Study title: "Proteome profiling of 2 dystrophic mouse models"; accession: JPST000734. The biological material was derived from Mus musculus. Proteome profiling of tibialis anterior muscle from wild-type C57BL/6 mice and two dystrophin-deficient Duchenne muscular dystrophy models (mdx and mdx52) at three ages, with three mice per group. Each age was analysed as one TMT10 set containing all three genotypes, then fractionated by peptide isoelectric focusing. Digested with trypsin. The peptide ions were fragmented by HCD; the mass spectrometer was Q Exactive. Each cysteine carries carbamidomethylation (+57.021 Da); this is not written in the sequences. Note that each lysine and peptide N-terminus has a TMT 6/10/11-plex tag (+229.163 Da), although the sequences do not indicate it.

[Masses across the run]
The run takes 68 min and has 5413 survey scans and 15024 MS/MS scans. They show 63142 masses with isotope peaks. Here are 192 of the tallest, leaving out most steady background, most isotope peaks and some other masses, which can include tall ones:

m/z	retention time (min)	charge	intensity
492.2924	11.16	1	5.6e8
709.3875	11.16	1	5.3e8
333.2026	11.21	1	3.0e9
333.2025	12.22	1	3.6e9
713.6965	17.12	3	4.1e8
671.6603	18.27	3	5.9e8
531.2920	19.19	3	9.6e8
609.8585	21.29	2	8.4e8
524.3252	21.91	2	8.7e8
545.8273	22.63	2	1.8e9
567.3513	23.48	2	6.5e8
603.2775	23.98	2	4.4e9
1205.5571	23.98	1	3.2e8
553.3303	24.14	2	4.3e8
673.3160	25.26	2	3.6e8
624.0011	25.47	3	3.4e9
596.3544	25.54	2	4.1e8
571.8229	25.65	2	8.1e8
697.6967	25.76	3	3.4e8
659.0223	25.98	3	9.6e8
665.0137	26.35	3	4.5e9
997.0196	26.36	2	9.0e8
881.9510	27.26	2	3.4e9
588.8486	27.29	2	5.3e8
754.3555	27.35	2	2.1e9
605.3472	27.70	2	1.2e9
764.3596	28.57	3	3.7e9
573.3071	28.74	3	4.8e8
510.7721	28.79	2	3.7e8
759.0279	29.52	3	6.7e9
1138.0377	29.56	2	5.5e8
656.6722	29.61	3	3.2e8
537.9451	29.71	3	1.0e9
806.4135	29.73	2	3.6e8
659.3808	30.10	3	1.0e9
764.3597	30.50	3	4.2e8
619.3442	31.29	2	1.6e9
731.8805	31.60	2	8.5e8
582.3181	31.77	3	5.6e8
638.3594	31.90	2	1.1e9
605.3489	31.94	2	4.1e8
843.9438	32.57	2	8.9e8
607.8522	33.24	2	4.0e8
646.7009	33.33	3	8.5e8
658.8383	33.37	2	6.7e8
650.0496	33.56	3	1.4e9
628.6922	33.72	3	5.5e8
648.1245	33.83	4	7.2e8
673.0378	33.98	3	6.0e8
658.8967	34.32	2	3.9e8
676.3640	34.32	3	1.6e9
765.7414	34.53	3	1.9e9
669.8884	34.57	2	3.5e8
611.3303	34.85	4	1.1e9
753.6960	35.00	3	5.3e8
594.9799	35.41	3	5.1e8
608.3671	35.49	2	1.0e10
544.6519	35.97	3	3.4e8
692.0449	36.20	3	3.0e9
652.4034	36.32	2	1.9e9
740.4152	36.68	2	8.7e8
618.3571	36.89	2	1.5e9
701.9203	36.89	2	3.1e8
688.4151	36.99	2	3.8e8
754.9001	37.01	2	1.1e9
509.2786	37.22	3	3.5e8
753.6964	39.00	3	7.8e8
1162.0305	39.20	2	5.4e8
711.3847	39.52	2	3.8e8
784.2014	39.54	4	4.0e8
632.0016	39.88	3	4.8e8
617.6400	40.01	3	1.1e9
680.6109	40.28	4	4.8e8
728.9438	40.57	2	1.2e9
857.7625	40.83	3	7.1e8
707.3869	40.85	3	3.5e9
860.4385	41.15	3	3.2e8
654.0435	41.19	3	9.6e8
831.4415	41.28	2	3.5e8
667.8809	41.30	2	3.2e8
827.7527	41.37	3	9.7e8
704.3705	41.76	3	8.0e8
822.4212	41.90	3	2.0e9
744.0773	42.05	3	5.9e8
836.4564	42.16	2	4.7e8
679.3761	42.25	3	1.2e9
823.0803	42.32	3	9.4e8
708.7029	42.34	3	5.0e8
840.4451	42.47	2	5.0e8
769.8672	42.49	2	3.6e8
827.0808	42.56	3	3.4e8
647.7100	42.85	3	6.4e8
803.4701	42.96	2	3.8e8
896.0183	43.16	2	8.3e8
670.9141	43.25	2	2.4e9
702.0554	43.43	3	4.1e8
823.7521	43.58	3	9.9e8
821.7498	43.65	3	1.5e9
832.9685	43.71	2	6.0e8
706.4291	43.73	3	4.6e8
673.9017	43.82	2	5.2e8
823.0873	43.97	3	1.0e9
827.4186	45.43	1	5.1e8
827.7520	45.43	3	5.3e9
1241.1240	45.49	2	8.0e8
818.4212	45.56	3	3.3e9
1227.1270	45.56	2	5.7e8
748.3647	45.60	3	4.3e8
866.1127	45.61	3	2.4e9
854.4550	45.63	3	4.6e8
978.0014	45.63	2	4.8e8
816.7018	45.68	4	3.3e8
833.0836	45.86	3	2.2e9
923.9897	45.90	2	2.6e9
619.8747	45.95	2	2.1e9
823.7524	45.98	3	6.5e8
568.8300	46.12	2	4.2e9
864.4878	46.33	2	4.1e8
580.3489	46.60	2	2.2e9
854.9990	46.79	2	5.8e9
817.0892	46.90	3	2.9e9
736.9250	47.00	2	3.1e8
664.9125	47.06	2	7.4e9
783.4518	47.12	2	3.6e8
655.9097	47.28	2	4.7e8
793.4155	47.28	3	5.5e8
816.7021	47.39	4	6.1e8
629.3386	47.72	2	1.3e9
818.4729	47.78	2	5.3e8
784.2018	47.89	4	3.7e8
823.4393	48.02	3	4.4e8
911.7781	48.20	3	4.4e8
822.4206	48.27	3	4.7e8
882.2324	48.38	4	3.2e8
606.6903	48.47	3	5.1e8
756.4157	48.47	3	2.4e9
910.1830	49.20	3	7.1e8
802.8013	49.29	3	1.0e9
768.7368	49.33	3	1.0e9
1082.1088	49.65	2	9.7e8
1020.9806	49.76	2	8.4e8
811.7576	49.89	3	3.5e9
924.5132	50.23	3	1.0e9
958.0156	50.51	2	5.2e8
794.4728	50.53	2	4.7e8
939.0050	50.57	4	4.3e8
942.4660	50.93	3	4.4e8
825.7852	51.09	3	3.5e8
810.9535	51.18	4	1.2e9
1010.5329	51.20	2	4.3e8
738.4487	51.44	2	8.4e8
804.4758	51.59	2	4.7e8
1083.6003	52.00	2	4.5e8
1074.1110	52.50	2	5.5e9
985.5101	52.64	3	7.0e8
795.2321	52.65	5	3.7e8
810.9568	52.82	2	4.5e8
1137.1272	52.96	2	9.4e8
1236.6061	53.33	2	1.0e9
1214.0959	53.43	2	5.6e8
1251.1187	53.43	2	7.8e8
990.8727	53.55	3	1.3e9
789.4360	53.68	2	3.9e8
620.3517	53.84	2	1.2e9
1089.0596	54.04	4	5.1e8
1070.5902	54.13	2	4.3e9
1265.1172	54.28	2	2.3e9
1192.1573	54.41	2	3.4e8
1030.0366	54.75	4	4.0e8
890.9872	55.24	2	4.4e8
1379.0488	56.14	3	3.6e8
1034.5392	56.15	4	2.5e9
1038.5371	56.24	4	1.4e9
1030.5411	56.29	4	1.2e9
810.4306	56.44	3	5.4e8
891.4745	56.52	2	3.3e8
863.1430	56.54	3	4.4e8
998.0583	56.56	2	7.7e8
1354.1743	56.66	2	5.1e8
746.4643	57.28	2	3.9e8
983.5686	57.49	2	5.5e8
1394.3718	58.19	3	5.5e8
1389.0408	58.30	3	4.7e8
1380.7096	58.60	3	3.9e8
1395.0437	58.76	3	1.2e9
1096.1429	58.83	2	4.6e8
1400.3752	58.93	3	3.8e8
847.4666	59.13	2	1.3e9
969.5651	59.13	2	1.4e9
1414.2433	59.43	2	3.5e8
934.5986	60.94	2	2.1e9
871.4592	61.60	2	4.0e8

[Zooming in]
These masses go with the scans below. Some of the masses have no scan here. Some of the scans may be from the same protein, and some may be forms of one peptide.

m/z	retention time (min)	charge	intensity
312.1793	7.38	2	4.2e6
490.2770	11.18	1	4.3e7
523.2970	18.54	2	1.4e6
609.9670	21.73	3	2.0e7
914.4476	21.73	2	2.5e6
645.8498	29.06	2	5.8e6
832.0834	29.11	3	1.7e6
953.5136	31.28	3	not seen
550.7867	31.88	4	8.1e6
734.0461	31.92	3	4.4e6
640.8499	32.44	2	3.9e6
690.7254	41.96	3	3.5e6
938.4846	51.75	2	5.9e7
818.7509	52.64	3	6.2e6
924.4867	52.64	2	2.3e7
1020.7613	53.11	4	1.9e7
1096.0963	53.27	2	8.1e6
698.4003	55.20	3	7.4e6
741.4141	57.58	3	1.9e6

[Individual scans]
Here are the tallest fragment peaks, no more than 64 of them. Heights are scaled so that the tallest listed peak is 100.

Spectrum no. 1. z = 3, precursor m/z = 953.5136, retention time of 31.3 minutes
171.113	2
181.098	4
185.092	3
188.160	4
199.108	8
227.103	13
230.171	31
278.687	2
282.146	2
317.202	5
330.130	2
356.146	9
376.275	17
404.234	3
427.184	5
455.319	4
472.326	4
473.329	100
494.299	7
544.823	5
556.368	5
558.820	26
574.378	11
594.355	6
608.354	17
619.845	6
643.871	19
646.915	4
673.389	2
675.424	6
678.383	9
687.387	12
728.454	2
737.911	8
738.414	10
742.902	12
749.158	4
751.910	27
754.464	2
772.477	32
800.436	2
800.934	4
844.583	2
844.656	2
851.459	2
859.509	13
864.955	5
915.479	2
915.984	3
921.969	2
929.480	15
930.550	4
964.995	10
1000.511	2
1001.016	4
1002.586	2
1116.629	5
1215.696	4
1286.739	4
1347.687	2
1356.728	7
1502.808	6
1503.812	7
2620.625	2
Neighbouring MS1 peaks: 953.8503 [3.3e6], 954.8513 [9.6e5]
Peak annotations: 376.275 [y1] | 473.329 [y2] | 574.378 [y3] | 675.424 [y4] | 772.477 [y5] | 859.509 [y6] | 930.550 [y7] | 1356.728 [y11] | 317.202 [b1] | 404.234 [b2] | 494.299 [b5^2] | 1116.629 [b6] | 558.820 [b6^2] | 1215.696 [b7] | 608.354 [b7^2] | 1286.739 [b8] | 643.871 [b8^2] | 687.387 [b9^2] | 1502.808 [b10] | 751.910 [b10^2] | 800.436 [b11^2] | 864.955 [b12^2] | 929.480 [b13^2] | 964.995 [b14^2] | 1000.511 [b15^2] | 455.319 [y2-H2O] | 556.368 [y3-H2O] | 278.687 [y3-H2O^2] | 754.464 [y5-H2O] | 678.383 [b9-H2O^2] | 742.902 [b10-H2O^2] | 171.113 [VA internal] | 181.098 [PT-H2O internal] | 185.092 [SP internal] | 199.108 [PT internal] | 227.103 [EP internal] | 330.130 [EEA internal] | 356.146 [EPE internal] | 427.184 [PEEA internal] | 230.171 [whole tag] | 800.934 [b11^2 isotope] | 1001.016 [b15^2 isotope] | 1503.812 [b10 isotope]
Rank 1: SSPKEEVASEPEEAASPTTPK (confident, 99%)
Protein: Nucleolar protein 56 (Nop56, Q9D6Z1)

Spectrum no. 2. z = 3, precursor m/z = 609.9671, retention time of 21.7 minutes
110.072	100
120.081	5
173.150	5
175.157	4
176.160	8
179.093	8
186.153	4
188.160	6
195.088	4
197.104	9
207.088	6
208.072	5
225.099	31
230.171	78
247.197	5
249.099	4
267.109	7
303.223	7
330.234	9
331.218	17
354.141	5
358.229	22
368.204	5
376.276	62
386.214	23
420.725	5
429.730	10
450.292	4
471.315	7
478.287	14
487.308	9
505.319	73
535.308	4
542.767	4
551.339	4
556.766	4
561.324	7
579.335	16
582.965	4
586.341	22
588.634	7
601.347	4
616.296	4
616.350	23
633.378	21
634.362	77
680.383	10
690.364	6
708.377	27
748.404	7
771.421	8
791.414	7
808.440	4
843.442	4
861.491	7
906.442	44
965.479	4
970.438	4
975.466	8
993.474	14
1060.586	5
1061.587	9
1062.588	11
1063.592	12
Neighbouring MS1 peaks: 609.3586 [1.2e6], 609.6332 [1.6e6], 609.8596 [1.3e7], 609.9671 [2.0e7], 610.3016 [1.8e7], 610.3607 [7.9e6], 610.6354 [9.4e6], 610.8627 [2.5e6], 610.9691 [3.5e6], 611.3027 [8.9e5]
Peak annotations: 376.276 [y1] | 505.319 [y2] | 634.362 [y3] | 771.421 [y4] | 386.214 [y4^2] | 429.730 [y5^2] | 331.218 [b1] | 478.287 [b2] | 579.335 [b3] | 708.377 [b4] | 970.438 [b6] | 487.308 [y2-H2O] | 616.350 [y3-H2O] | 420.725 [y5-H2O^2] | 561.324 [b3-H2O] | 690.364 [b4-H2O] | 791.414 [b5-CH4SO] | 906.442 [b6-CH4SO] | 993.474 [b7-CH4SO] | 303.223 [a1] | 450.292 [a2] | 551.339 [a3] | 680.383 [a4] | 588.634 [precursor-CH4SO^3] | 197.104 [SH-CO internal] | 207.088 [SH-H2O internal] | 225.099 [SH internal] | 249.099 [HE-H2O internal] | 267.109 [HE internal] | 354.141 [SHE internal] | 110.072 [H immonium] | 120.081 [F immonium] | 230.171 [whole tag]
Rank 1: TFTEM[Oxidation]DSHEEK (confident, 99%)
Protein: Coatomer subunit delta (Arcn1, Q5XJY5)

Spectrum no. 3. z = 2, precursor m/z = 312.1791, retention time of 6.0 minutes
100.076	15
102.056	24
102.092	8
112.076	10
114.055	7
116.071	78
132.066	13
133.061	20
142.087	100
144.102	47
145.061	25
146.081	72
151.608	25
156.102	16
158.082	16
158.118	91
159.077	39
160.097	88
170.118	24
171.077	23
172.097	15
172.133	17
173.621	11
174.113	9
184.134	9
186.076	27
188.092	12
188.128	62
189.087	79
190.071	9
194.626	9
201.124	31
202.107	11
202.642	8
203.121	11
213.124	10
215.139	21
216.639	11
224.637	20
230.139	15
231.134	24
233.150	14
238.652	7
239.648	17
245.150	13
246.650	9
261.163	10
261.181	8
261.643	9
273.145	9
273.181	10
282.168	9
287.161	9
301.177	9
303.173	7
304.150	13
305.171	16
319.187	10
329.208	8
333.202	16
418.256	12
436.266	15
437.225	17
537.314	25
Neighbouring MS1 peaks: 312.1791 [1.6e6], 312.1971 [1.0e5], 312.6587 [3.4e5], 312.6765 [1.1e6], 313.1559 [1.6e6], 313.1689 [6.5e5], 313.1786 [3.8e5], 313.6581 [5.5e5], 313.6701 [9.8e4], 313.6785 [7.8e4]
Peak annotations: none
Rank 1: none found

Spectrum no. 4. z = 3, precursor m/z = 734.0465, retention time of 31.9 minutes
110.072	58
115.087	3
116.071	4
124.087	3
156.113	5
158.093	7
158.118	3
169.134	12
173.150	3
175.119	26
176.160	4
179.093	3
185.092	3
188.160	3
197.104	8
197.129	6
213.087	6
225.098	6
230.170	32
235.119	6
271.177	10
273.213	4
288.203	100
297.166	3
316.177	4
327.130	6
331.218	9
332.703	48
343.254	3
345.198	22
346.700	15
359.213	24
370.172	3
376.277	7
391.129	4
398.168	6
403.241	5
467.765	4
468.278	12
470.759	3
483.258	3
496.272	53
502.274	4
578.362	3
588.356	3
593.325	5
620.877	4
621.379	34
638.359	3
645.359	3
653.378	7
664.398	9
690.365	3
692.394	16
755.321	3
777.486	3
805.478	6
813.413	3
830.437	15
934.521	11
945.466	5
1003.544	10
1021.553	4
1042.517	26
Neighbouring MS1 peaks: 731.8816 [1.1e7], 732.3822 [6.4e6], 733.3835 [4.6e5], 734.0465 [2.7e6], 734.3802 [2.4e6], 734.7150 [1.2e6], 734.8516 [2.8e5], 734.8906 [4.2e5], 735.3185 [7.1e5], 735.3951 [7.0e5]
Peak annotations: 175.119 [y1] | 288.203 [y2] | 645.359 [y5] | 830.437 [y7] | 945.466 [y8] | 1042.517 [y9] | 359.213 [b1] | 496.272 [b2] | 593.325 [b3] | 297.166 [b3^2] | 692.394 [b4] | 346.700 [b4^2] | 805.478 [b5] | 403.241 [b5^2] | 934.521 [b6] | 467.765 [b6^2] | 1021.553 [b7] | 158.093 [y1-NH3] | 271.177 [y2-NH3] | 813.413 [y7-NH3] | 1003.544 [b7-H2O] | 502.274 [b7-H2O^2] | 331.218 [a1] | 468.278 [a2] | 664.398 [a4] | 777.486 [a5] | 169.134 [PV-CO internal] | 185.092 [PD-CO internal] | 197.104 [SH-CO internal] | 197.129 [PV internal] | 213.087 [PD internal] | 225.098 [SH internal] | 235.119 [HP internal] | 327.130 [PDN internal] | 398.168 [PDNA internal] | 110.072 [H immonium] | 230.170 [whole tag]
Rank 1: EHPVIESHPDNALEDLR (confident, 99%)
Protein: NEDD8-activating enzyme E1 regulatory subunit (Nae1, Q8VBW6)

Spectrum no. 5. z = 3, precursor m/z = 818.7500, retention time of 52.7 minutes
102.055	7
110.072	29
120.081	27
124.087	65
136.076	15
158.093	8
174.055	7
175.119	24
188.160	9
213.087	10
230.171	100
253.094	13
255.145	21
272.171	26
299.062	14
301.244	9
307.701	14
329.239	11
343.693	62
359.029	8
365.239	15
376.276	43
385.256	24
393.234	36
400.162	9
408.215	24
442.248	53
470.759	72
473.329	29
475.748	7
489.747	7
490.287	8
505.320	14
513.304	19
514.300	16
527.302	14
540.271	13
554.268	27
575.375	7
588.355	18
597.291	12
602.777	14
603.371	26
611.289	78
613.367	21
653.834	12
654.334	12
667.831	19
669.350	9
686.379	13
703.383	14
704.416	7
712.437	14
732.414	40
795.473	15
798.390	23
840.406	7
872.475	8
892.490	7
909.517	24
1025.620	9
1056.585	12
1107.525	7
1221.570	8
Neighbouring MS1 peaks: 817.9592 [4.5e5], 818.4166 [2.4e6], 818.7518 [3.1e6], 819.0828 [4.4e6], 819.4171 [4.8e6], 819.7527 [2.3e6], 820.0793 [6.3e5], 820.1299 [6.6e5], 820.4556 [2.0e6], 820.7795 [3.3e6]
Peak annotations: 175.119 [y1] | 272.171 [y2] | 385.256 [y3] | 514.300 [y4] | 613.367 [y5] | 712.437 [y6] | 686.379 [b4] | 343.693 [b4^2] | 408.215 [b5^2] | 489.747 [b6^2] | 1107.525 [b7] | 554.268 [b7^2] | 1221.570 [b8] | 611.289 [b8^2] | 667.831 [b9^2] | 798.390 [b11^2] | 158.093 [y1-NH3] | 255.145 [y2-NH3] | 795.473 [y7-CH4SO] | 909.517 [y8-CH4SO] | 1056.585 [y9-CH4SO] | 669.350 [b4-NH3] | 602.777 [b8-NH3^2] | 102.055 [E immonium] | 120.081 [F immonium] | 136.076 [Y immonium] | 230.171 [whole tag]
Rank 1: ARNDEYENLFNM[Oxidation]VVEIPR (confident, 99%)
Protein: Inorganic pyrophosphatase 2, mitochondrial (Ppa2, Q91VM9)

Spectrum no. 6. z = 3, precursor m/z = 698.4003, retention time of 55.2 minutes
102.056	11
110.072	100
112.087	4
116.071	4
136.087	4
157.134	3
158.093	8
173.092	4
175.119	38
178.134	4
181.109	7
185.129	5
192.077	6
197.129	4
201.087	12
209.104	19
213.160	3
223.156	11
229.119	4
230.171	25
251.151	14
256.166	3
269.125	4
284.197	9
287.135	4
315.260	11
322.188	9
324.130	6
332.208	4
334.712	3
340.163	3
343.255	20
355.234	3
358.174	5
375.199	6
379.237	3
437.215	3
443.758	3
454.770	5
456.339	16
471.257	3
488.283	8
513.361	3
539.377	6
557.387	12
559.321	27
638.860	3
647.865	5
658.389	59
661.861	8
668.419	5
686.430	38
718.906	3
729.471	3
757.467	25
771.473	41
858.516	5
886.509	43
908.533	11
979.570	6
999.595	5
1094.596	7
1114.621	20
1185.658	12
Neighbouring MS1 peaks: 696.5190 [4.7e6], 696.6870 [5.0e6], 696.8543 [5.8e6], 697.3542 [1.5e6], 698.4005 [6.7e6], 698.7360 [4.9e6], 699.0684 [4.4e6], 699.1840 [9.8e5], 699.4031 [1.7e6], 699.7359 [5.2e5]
Peak annotations: 175.119 [y1] | 375.199 [y3] | 488.283 [y4] | 559.321 [y5] | 658.389 [y6] | 771.473 [y7] | 908.533 [y8] | 454.770 [y8^2] | 979.570 [y9] | 1094.596 [y10] | 343.255 [b1] | 456.339 [b2] | 557.387 [b3] | 686.430 [b4] | 757.467 [b5] | 886.509 [b6] | 999.595 [b7] | 1114.621 [b8] | 1185.658 [b9] | 661.861 [b10^2] | 158.093 [y1-NH3] | 287.135 [y2-NH3] | 358.174 [y3-NH3] | 471.257 [y4-NH3] | 539.377 [b3-H2O] | 668.419 [b4-H2O] | 315.260 [a1] | 729.471 [a5] | 858.516 [a6] | 157.134 [AL-CO internal] | 173.092 [EA-CO internal] | 181.109 [AH-CO internal] | 185.129 [AL internal] | 201.087 [EA internal] | 209.104 [AH internal] | 213.160 [LV internal] | 223.156 [HL-CO internal] | 229.119 [ID internal] | 251.151 [HL internal] | 256.166 [ALA internal] | 284.197 [LVA internal] | 322.188 [AHL internal] | 324.130 [DAH internal] | 355.234 [VALA internal] | 437.215 [IDAH internal] | 102.056 [E immonium] | 110.072 [H immonium] | 112.087 [R-NH3 immonium] | 230.171 [whole tag]
Rank 1: ILTEAEIDAHLVALAER (confident, 99%)
Protein: Proteasome subunit alpha type-6 (Psma6, Q9QUM9)

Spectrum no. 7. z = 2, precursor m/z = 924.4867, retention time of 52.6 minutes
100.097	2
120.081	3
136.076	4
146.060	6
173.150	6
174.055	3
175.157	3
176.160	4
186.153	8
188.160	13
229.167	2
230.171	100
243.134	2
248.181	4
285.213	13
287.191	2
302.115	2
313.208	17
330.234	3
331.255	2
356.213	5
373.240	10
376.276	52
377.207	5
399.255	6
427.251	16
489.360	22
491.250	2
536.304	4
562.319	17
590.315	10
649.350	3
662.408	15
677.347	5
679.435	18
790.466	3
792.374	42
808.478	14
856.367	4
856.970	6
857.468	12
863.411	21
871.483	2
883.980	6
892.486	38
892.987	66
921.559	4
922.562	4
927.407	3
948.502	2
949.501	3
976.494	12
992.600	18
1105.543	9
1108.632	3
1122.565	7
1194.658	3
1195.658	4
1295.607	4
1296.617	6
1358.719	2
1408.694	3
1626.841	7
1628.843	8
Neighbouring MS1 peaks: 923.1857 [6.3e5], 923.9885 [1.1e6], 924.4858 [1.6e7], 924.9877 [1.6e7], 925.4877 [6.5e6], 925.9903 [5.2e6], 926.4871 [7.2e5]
Peak annotations: 376.276 [y1] | 489.360 [y2] | 679.435 [y3] | 808.478 [y4] | 921.559 [y5] | 992.600 [y6] | 1194.658 [y8] | 377.207 [b1] | 491.250 [b2] | 856.367 [b5] | 927.407 [b6] | 662.408 [y3-NH3] | 790.466 [y4-H2O] | 427.251 [b2-CH4SO] | 590.315 [b3-CH4SO] | 677.347 [b4-CH4SO] | 792.374 [b5-CH4SO] | 863.411 [b6-CH4SO] | 976.494 [b7-CH4SO] | 1105.543 [b8-CH4SO] | 1295.607 [b9-CH4SO] | 1408.694 [b10-CH4SO] | 892.486 [precursor-CH4SO^2] | 136.076 [Y immonium] | 230.171 [whole tag] | 892.987 [precursor-CH4SO^2 isotope] | 922.562 [y5 isotope] | 1195.658 [y8 isotope] | 1296.617 [b9-CH4SO isotope]
Rank 1: M[Oxidation]NYSDAIEW[Trp->Kynurenin]LK (probable, 90%)
Protein: Asparagine--tRNA ligase, cytoplasmic (Nars1, Q8BP47)

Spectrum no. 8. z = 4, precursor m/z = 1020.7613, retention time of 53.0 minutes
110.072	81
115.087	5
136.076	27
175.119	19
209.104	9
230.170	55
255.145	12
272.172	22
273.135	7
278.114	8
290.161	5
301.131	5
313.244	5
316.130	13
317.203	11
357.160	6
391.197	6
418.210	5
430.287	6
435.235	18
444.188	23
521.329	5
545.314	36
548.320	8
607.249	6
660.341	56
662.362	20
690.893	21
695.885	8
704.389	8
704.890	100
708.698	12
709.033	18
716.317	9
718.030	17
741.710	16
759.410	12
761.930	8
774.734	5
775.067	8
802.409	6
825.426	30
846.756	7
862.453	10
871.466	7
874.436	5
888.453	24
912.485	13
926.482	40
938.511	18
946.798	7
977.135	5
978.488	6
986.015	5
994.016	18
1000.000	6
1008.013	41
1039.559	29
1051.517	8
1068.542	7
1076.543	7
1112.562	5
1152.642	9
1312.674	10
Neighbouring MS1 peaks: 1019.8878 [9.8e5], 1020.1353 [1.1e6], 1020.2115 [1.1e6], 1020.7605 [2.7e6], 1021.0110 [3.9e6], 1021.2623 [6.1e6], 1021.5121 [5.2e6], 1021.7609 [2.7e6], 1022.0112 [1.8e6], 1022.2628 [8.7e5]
Peak annotations: 175.119 [y1] | 272.172 [y2] | 435.235 [y3] | 548.320 [y4] | 662.362 [y5] | 825.426 [y6] | 938.511 [y7] | 1039.559 [y8] | 1152.642 [y9] | 1312.674 [y10] | 317.203 [b1] | 430.287 [b2] | 545.314 [b3] | 660.341 [b4] | 759.410 [b5] | 888.453 [b6] | 1051.517 [b7] | 704.890 [b8^2] | 862.453 [b10^2] | 926.482 [b11^2] | 1008.013 [b12^2] | 1076.543 [b13^2] | 718.030 [b13^3] | 741.710 [b14^3] | 774.734 [b15^3] | 846.756 [b17^3] | 255.145 [y2-NH3] | 418.210 [y3-NH3] | 695.885 [b8-H2O^2] | 209.104 [HA internal] | 273.135 [YH-CO internal] | 278.114 [YN internal] | 301.131 [YH internal] | 316.130 [PW[Dioxidation] internal] | 391.197 [LYN internal] | 444.188 [PW[Dioxidation]Q internal] | 521.329 [YK internal] | 607.249 [PW[Dioxidation]QY internal] | 110.072 [H immonium] | 136.076 [Y immonium] | 230.170 [whole tag] | 775.067 [b15^3 isotope]
Rank 1: SLDDVEYKPW[Dioxidation]QYHAVTDTECLTLYNIYPR (probable, 85%)
Protein: Laminin subunit alpha-2 (Lama2, Q60675)

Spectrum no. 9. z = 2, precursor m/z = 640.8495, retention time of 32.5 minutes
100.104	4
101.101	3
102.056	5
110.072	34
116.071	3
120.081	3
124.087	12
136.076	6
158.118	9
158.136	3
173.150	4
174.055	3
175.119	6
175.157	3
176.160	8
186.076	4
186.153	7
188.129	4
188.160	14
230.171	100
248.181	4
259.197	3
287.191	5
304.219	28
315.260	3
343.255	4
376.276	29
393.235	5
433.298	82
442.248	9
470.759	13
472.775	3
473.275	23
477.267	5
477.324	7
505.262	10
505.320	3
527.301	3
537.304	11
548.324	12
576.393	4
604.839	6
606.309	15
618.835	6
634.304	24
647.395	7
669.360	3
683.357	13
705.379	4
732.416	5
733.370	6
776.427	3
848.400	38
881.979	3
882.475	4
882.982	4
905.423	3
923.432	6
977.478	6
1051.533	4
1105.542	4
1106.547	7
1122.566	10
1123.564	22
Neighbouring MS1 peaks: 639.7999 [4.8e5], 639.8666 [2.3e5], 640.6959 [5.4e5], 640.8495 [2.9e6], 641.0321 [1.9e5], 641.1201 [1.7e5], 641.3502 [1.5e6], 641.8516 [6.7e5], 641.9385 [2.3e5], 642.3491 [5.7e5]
Peak annotations: 376.276 [y1] | 433.298 [y2] | 548.324 [y3] | 647.395 [y4] | 776.427 [y5] | 287.191 [b1] | 505.262 [b2] | 634.304 [b3] | 733.370 [b4] | 848.400 [b5] | 905.423 [b6] | 977.478 [y6-NH3] | 259.197 [a1] | 477.267 [a2] | 606.309 [a3] | 705.379 [a4] | 102.056 [E immonium] | 230.171 [whole tag]
Rank 1: GW[Dioxidation]EVDGK (probable, 90%)
Protein: Starch-binding domain-containing protein 1 (Stbd1, Q8C7E7)

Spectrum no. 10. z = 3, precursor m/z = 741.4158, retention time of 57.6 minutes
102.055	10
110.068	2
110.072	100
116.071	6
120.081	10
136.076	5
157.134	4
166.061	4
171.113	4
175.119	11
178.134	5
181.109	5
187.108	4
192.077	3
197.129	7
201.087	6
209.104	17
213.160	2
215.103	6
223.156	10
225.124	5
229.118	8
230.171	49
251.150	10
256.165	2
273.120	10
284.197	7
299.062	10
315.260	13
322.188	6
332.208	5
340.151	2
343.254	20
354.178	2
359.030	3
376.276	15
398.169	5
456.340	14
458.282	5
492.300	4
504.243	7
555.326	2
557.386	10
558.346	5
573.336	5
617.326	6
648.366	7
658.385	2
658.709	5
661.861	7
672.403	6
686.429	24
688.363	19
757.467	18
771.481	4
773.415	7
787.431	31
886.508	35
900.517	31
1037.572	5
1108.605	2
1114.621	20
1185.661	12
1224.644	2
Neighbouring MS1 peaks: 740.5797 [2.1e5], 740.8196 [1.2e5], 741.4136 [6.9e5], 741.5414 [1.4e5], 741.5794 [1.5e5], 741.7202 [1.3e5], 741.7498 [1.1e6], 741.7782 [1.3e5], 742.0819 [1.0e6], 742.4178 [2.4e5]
Relative to scan 6, this peptide measures about 129.05 Da heavier. The peaks in common include that scan's b2, b3, b4, b5, b6, b8, b9 and b10^2. Moved by the same mass: scan 6's y3 to 504.243 (y4 here), y4 to 617.326 (y5 here), y5 to 688.363 (y6 here), y6 to 787.431 (y7 here), y7 to 900.517 (y8 here).
Peak annotations: 504.243 [y4] | 617.326 [y5] | 688.363 [y6] | 787.431 [y7] | 900.517 [y8] | 1037.572 [y9] | 1108.605 [y10] | 343.254 [b1] | 456.340 [b2] | 557.386 [b3] | 686.429 [b4] | 757.467 [b5] | 886.508 [b6] | 1114.621 [b8] | 1185.661 [b9] | 661.861 [b10^2] | 273.120 [y2-NH3] | 315.260 [a1] | 171.113 [VA internal] | 181.109 [AH-CO internal] | 187.108 [AE[Methyl]-CO internal] | 201.087 [EA internal] | 209.104 [AH internal] | 213.160 [LV internal] | 215.103 [AE[Methyl] internal] | 223.156 [HL-CO internal] | 229.118 [ID internal] | 251.150 [HL internal] | 256.165 [ALA internal] | 284.197 [LVA internal] | 322.188 [AHL internal] | 102.055 [E immonium] | 110.072 [H immonium] | 230.171 [whole tag]
Rank 1: ILTEAEIDAHLVALAE[Methyl]RD (likely, 80%); alternatively ILTEAEIDAHLVALAERD[Methyl] (unlikely, 5%)
Same sequence; the site is what is uncertain.
Protein: Proteasome subunit alpha type-6 (Psma6, Q9QUM9)

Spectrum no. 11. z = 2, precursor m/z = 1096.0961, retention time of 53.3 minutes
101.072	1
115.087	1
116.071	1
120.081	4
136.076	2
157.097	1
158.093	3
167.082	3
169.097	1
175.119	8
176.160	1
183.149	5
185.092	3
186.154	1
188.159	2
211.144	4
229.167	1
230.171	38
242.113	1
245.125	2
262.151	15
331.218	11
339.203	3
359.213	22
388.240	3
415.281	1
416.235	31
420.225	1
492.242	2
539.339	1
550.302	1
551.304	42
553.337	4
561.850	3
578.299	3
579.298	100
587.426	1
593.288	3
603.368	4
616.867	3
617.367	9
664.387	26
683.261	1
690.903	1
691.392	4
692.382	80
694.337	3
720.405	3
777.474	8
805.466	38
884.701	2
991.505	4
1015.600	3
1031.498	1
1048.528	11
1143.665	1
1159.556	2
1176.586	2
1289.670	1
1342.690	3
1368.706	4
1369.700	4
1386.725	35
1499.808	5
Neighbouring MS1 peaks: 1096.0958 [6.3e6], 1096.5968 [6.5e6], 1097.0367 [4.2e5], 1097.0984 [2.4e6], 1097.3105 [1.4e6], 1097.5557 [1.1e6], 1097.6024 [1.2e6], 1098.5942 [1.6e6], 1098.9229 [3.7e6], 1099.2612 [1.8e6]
Peak annotations: 175.119 [y1] | 262.151 [y2] | 492.242 [y4] | 593.288 [y5] | 694.337 [y6] | 991.505 [y9] | 1048.528 [y10] | 1176.586 [y11] | 1289.670 [y12] | 1386.725 [y13] | 1499.808 [y14] | 359.213 [b1] | 416.235 [b2] | 579.298 [b3] | 692.382 [b4] | 805.466 [b5] | 1015.600 [b7] | 1143.665 [b8] | 158.093 [y1-NH3] | 245.125 [y2-NH3] | 1031.498 [y10-NH3] | 1159.556 [y11-NH3] | 1368.706 [y13-H2O] | 1369.700 [y13-NH3] | 331.218 [a1] | 388.240 [a2] | 551.304 [a3] | 664.387 [a4] | 777.474 [a5] | 157.097 [PS-CO internal] | 167.082 [PS-H2O internal] | 183.149 [IP-CO internal] | 185.092 [PS internal] | 211.144 [IP internal] | 242.113 [GPS internal] | 339.203 [PLQ internal] | 101.072 [Q immonium] | 136.076 [Y immonium] | 230.171 [whole tag]
Rank 1: EGYIIPLQGPSLTTTESR (confident, 99%)
Protein: Lysosomal alpha-glucosidase (Gaa, P70699)

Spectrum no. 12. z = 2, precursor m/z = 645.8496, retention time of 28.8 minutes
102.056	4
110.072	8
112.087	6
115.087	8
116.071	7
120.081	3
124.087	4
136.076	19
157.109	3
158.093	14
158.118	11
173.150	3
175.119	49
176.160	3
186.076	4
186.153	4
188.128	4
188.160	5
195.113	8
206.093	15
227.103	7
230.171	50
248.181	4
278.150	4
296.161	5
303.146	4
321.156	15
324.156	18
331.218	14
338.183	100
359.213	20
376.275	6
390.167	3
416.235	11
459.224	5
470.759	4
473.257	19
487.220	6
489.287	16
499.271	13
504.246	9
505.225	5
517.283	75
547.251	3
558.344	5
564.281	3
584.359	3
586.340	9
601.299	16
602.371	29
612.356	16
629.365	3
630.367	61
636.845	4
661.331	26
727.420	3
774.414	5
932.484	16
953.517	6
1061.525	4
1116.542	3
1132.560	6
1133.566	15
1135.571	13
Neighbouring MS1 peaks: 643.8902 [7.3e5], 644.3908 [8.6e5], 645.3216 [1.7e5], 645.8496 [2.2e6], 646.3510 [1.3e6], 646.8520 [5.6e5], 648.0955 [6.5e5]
Peak annotations: 175.119 [y1] | 338.183 [y2] | 564.281 [y4] | 661.331 [y5] | 774.414 [y6] | 932.484 [y8] | 359.213 [b1] | 416.235 [b2] | 517.283 [b3] | 630.367 [b4] | 727.420 [b5] | 953.517 [b7] | 157.109 [y1-H2O] | 158.093 [y1-NH3] | 321.156 [y2-NH3] | 547.251 [y4-NH3] | 499.271 [b3-H2O] | 612.356 [b4-H2O] | 331.218 [a1] | 489.287 [a3] | 602.371 [a4] | 636.845 [precursor-H2O^2] | 195.113 [PP internal] | 227.103 [PE internal] | 324.156 [PPE internal] | 390.167 [PEY internal] | 487.220 [PPEY internal] | 102.056 [E immonium] | 112.087 [R-NH3 immonium] | 136.076 [Y immonium] | 230.171 [whole tag]
Rank 1: EGTIPPEYR (confident, 99%)
Protein: Calpastatin (Cast, P51125)

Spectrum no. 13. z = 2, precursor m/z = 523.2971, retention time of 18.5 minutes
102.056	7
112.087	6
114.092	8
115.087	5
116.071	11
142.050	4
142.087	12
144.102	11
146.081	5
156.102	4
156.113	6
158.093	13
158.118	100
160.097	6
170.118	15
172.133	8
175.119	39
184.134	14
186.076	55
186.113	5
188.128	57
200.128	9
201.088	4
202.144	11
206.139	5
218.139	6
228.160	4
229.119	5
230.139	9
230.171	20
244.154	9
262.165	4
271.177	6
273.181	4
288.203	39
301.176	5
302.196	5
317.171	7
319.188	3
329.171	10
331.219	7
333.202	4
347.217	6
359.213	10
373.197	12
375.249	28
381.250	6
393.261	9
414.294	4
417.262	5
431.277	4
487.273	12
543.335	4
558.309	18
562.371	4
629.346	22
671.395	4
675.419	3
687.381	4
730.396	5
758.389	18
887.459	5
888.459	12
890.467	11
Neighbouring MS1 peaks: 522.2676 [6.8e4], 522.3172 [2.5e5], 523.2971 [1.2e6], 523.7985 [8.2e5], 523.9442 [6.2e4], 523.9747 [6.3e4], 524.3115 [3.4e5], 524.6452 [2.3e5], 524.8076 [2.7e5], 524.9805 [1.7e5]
Peak annotations: 175.119 [y1] | 288.203 [y2] | 687.381 [y6] | 359.213 [b1] | 487.273 [b2] | 558.309 [b3] | 629.346 [b4] | 758.389 [b5] | 158.093 [y1-NH3] | 271.177 [y2-NH3] | 331.219 [a1] | 730.396 [a5] | 102.056 [E immonium] | 112.087 [R-NH3 immonium] | 230.171 [whole tag]
Rank 1: EQAAELR (likely, 75%)
Protein: 26S proteasome non-ATPase regulatory subunit 5 (Psmd5, Q8BJY1), if the peptide is right

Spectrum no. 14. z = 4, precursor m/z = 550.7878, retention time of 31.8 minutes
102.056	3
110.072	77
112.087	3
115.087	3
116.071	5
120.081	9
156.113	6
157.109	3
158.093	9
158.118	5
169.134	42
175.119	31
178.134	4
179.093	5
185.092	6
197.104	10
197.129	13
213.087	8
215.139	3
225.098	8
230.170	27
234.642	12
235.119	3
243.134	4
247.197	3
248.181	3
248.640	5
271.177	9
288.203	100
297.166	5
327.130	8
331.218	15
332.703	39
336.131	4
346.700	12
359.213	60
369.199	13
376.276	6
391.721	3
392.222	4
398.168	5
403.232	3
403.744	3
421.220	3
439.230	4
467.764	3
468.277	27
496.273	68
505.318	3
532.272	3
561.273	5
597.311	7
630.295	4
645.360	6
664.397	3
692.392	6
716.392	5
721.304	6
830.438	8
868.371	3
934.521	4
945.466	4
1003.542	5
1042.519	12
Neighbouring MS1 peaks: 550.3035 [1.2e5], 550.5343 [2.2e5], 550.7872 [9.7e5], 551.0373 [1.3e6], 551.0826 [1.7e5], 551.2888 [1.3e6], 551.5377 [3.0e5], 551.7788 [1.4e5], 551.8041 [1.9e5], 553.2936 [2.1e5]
The same neutral mass as scan 4, at another charge and at about the same time. Shared peaks include scan 4's b6, b6^2, y1, y2, y5, y7, y8 and y9.
Peak annotations: 175.119 [y1] | 288.203 [y2] | 403.232 [y3] | 532.272 [y4] | 645.360 [y5] | 716.392 [y6] | 830.438 [y7] | 945.466 [y8] | 1042.519 [y9] | 359.213 [b1] | 496.273 [b2] | 248.640 [b2^2] | 297.166 [b3^2] | 692.392 [b4] | 346.700 [b4^2] | 934.521 [b6] | 467.764 [b6^2] | 157.109 [y1-H2O] | 158.093 [y1-NH3] | 271.177 [y2-NH3] | 1003.542 [b7-H2O] | 331.218 [a1] | 468.277 [a2] | 664.397 [a4] | 169.134 [PV-CO internal] | 185.092 [PD-CO internal] | 197.104 [SH-CO internal] | 197.129 [PV internal] | 213.087 [PD internal] | 215.139 [IE-CO internal] | 225.098 [SH internal] | 235.119 [HP internal] | 243.134 [IE internal] | 327.130 [PDN internal] | 398.168 [PDNA internal] | 102.056 [E immonium] | 110.072 [H immonium] | 112.087 [R-NH3 immonium] | 230.170 [whole tag]
Rank 1: EHPVIESHPDNALEDLR (confident, 99%)
Protein: NEDD8-activating enzyme E1 regulatory subunit (Nae1, Q8VBW6)

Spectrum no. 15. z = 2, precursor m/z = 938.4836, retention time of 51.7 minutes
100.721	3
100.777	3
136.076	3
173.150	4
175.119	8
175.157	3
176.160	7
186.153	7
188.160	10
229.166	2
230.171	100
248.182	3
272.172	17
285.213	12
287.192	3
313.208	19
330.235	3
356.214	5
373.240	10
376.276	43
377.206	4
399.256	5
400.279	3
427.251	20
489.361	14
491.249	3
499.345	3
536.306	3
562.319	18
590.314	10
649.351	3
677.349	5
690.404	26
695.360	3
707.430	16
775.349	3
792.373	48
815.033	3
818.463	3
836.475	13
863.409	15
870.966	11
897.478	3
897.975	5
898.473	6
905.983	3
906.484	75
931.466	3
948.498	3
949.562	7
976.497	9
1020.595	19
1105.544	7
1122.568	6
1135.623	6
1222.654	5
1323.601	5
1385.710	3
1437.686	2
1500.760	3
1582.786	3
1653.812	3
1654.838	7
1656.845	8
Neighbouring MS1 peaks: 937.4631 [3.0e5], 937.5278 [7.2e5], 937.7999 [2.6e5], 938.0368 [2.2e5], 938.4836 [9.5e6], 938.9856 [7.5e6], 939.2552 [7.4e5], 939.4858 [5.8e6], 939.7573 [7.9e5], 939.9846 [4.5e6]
Relative to scan 7, the neutral mass is about 27.99 Da heavier. Recurring here: scan 7's b1, b2, y1 and y2. Shifted by that mass: scan 7's y3 to 707.430, y4 to 836.475, y5 to 949.562, y6 to 1020.595, y8 to 1222.654.
Peak annotations: 376.276 [y1] | 489.361 [y2] | 707.430 [y3] | 836.475 [y4] | 949.562 [y5] | 1020.595 [y6] | 1135.623 [y7] | 1222.654 [y8] | 1385.710 [y9] | 377.206 [b1] | 491.249 [b2] | 690.404 [y3-NH3] | 818.463 [y4-H2O] | 427.251 [b2-CH4SO] | 590.314 [b3-CH4SO] | 677.349 [b4-CH4SO] | 792.373 [b5-CH4SO] | 863.409 [b6-CH4SO] | 976.497 [b7-CH4SO] | 1105.544 [b8-CH4SO] | 1323.601 [b9-CH4SO] | 906.484 [precursor-CH4SO^2] | 136.076 [Y immonium] | 230.171 [whole tag]
Rank 1: M[Oxidation]NYSDAIEW[Dioxidation]LK (probable, 90%)
Protein: Asparagine--tRNA ligase, cytoplasmic (Nars1, Q8BP47)

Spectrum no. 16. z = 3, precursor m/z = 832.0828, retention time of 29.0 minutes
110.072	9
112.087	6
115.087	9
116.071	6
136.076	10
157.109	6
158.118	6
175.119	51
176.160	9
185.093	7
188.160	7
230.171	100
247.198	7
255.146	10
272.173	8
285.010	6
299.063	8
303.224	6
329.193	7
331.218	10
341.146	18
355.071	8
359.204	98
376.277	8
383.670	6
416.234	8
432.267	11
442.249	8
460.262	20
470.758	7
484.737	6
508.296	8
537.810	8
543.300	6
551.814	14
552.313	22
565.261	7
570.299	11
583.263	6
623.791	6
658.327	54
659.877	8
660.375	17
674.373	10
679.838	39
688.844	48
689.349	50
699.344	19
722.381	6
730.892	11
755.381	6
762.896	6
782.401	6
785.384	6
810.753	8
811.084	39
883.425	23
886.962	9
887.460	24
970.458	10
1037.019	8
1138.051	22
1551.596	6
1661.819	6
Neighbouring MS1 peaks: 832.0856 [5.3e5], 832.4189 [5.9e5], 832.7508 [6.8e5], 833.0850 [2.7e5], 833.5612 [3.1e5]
Peak annotations: 175.119 [y1] | 272.173 [y2] | 359.204 [y3] | 699.344 [y6] | 883.425 [y8] | 970.458 [y9] | 886.962 [y14^2] | 331.218 [b1] | 460.262 [b2] | 762.896 [b9^2] | 157.109 [y1-H2O] | 255.146 [y2-NH3] | 442.249 [b2-H2O] | 543.300 [b3-CH4SO] | 658.327 [b4-CH4SO] | 303.224 [a1] | 432.267 [a2] | 810.753 [precursor-CH4SO^3] | 341.146 [PQD internal] | 112.087 [R-NH3 immonium] | 230.171 [whole tag]
Rank 1: TEM[Oxidation]DKSPFNSPSPQDSPR (confident, 99%)
Protein: Nuclear factor 1 C-type (Nfic, P70255)

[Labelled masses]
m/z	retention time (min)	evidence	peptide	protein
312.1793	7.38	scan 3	unknown	-
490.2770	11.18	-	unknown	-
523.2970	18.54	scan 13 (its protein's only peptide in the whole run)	EQAAELR (uncertain)	Psmd5, if the peptide is right (rests on one peptide)
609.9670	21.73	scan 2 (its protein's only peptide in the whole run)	TFTEM[Oxidation]DSHEEK	Arcn1 (rests on one peptide)
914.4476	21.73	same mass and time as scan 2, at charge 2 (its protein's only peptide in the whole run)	TFTEM[Oxidation]DSHEEK	Arcn1 (rests on one peptide)
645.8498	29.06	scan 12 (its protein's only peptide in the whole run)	EGTIPPEYR	Cast (rests on one peptide)
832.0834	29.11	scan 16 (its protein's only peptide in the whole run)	TEM[Oxidation]DKSPFNSPSPQDSPR	Nfic (rests on one peptide)
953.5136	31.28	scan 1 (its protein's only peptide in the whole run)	SSPKEEVASEPEEAASPTTPK	Nop56 (rests on one peptide)
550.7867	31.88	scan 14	EHPVIESHPDNALEDLR	Nae1
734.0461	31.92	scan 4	EHPVIESHPDNALEDLR	Nae1
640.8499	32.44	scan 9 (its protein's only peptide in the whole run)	GW[Dioxidation]EVDGK	Stbd1 (rests on one peptide)
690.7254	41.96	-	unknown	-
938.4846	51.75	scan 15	M[Oxidation]NYSDAIEW[Dioxidation]LK	Nars1
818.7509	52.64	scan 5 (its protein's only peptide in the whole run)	ARNDEYENLFNM[Oxidation]VVEIPR	Ppa2 (rests on one peptide)
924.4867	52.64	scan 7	M[Oxidation]NYSDAIEW[Trp->Kynurenin]LK	Nars1
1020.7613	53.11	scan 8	SLDDVEYKPW[Dioxidation]QYHAVTDTECLTLYNIYPR	Lama2
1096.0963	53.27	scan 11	EGYIIPLQGPSLTTTESR	Gaa
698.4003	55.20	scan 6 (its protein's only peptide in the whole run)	ILTEAEIDAHLVALAER	Psma6 (rests on one peptide)
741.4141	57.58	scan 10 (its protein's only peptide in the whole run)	ILTEAEIDAHLVALAE[Methyl]RD (site uncertain)	Psma6 (rests on one peptide)

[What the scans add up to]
- Scans 6 and 10: 2 peptides of Proteasome subunit alpha type-6 (Psma6, Q9QUM9). These scans cover residues 229-246 of its 246 residues.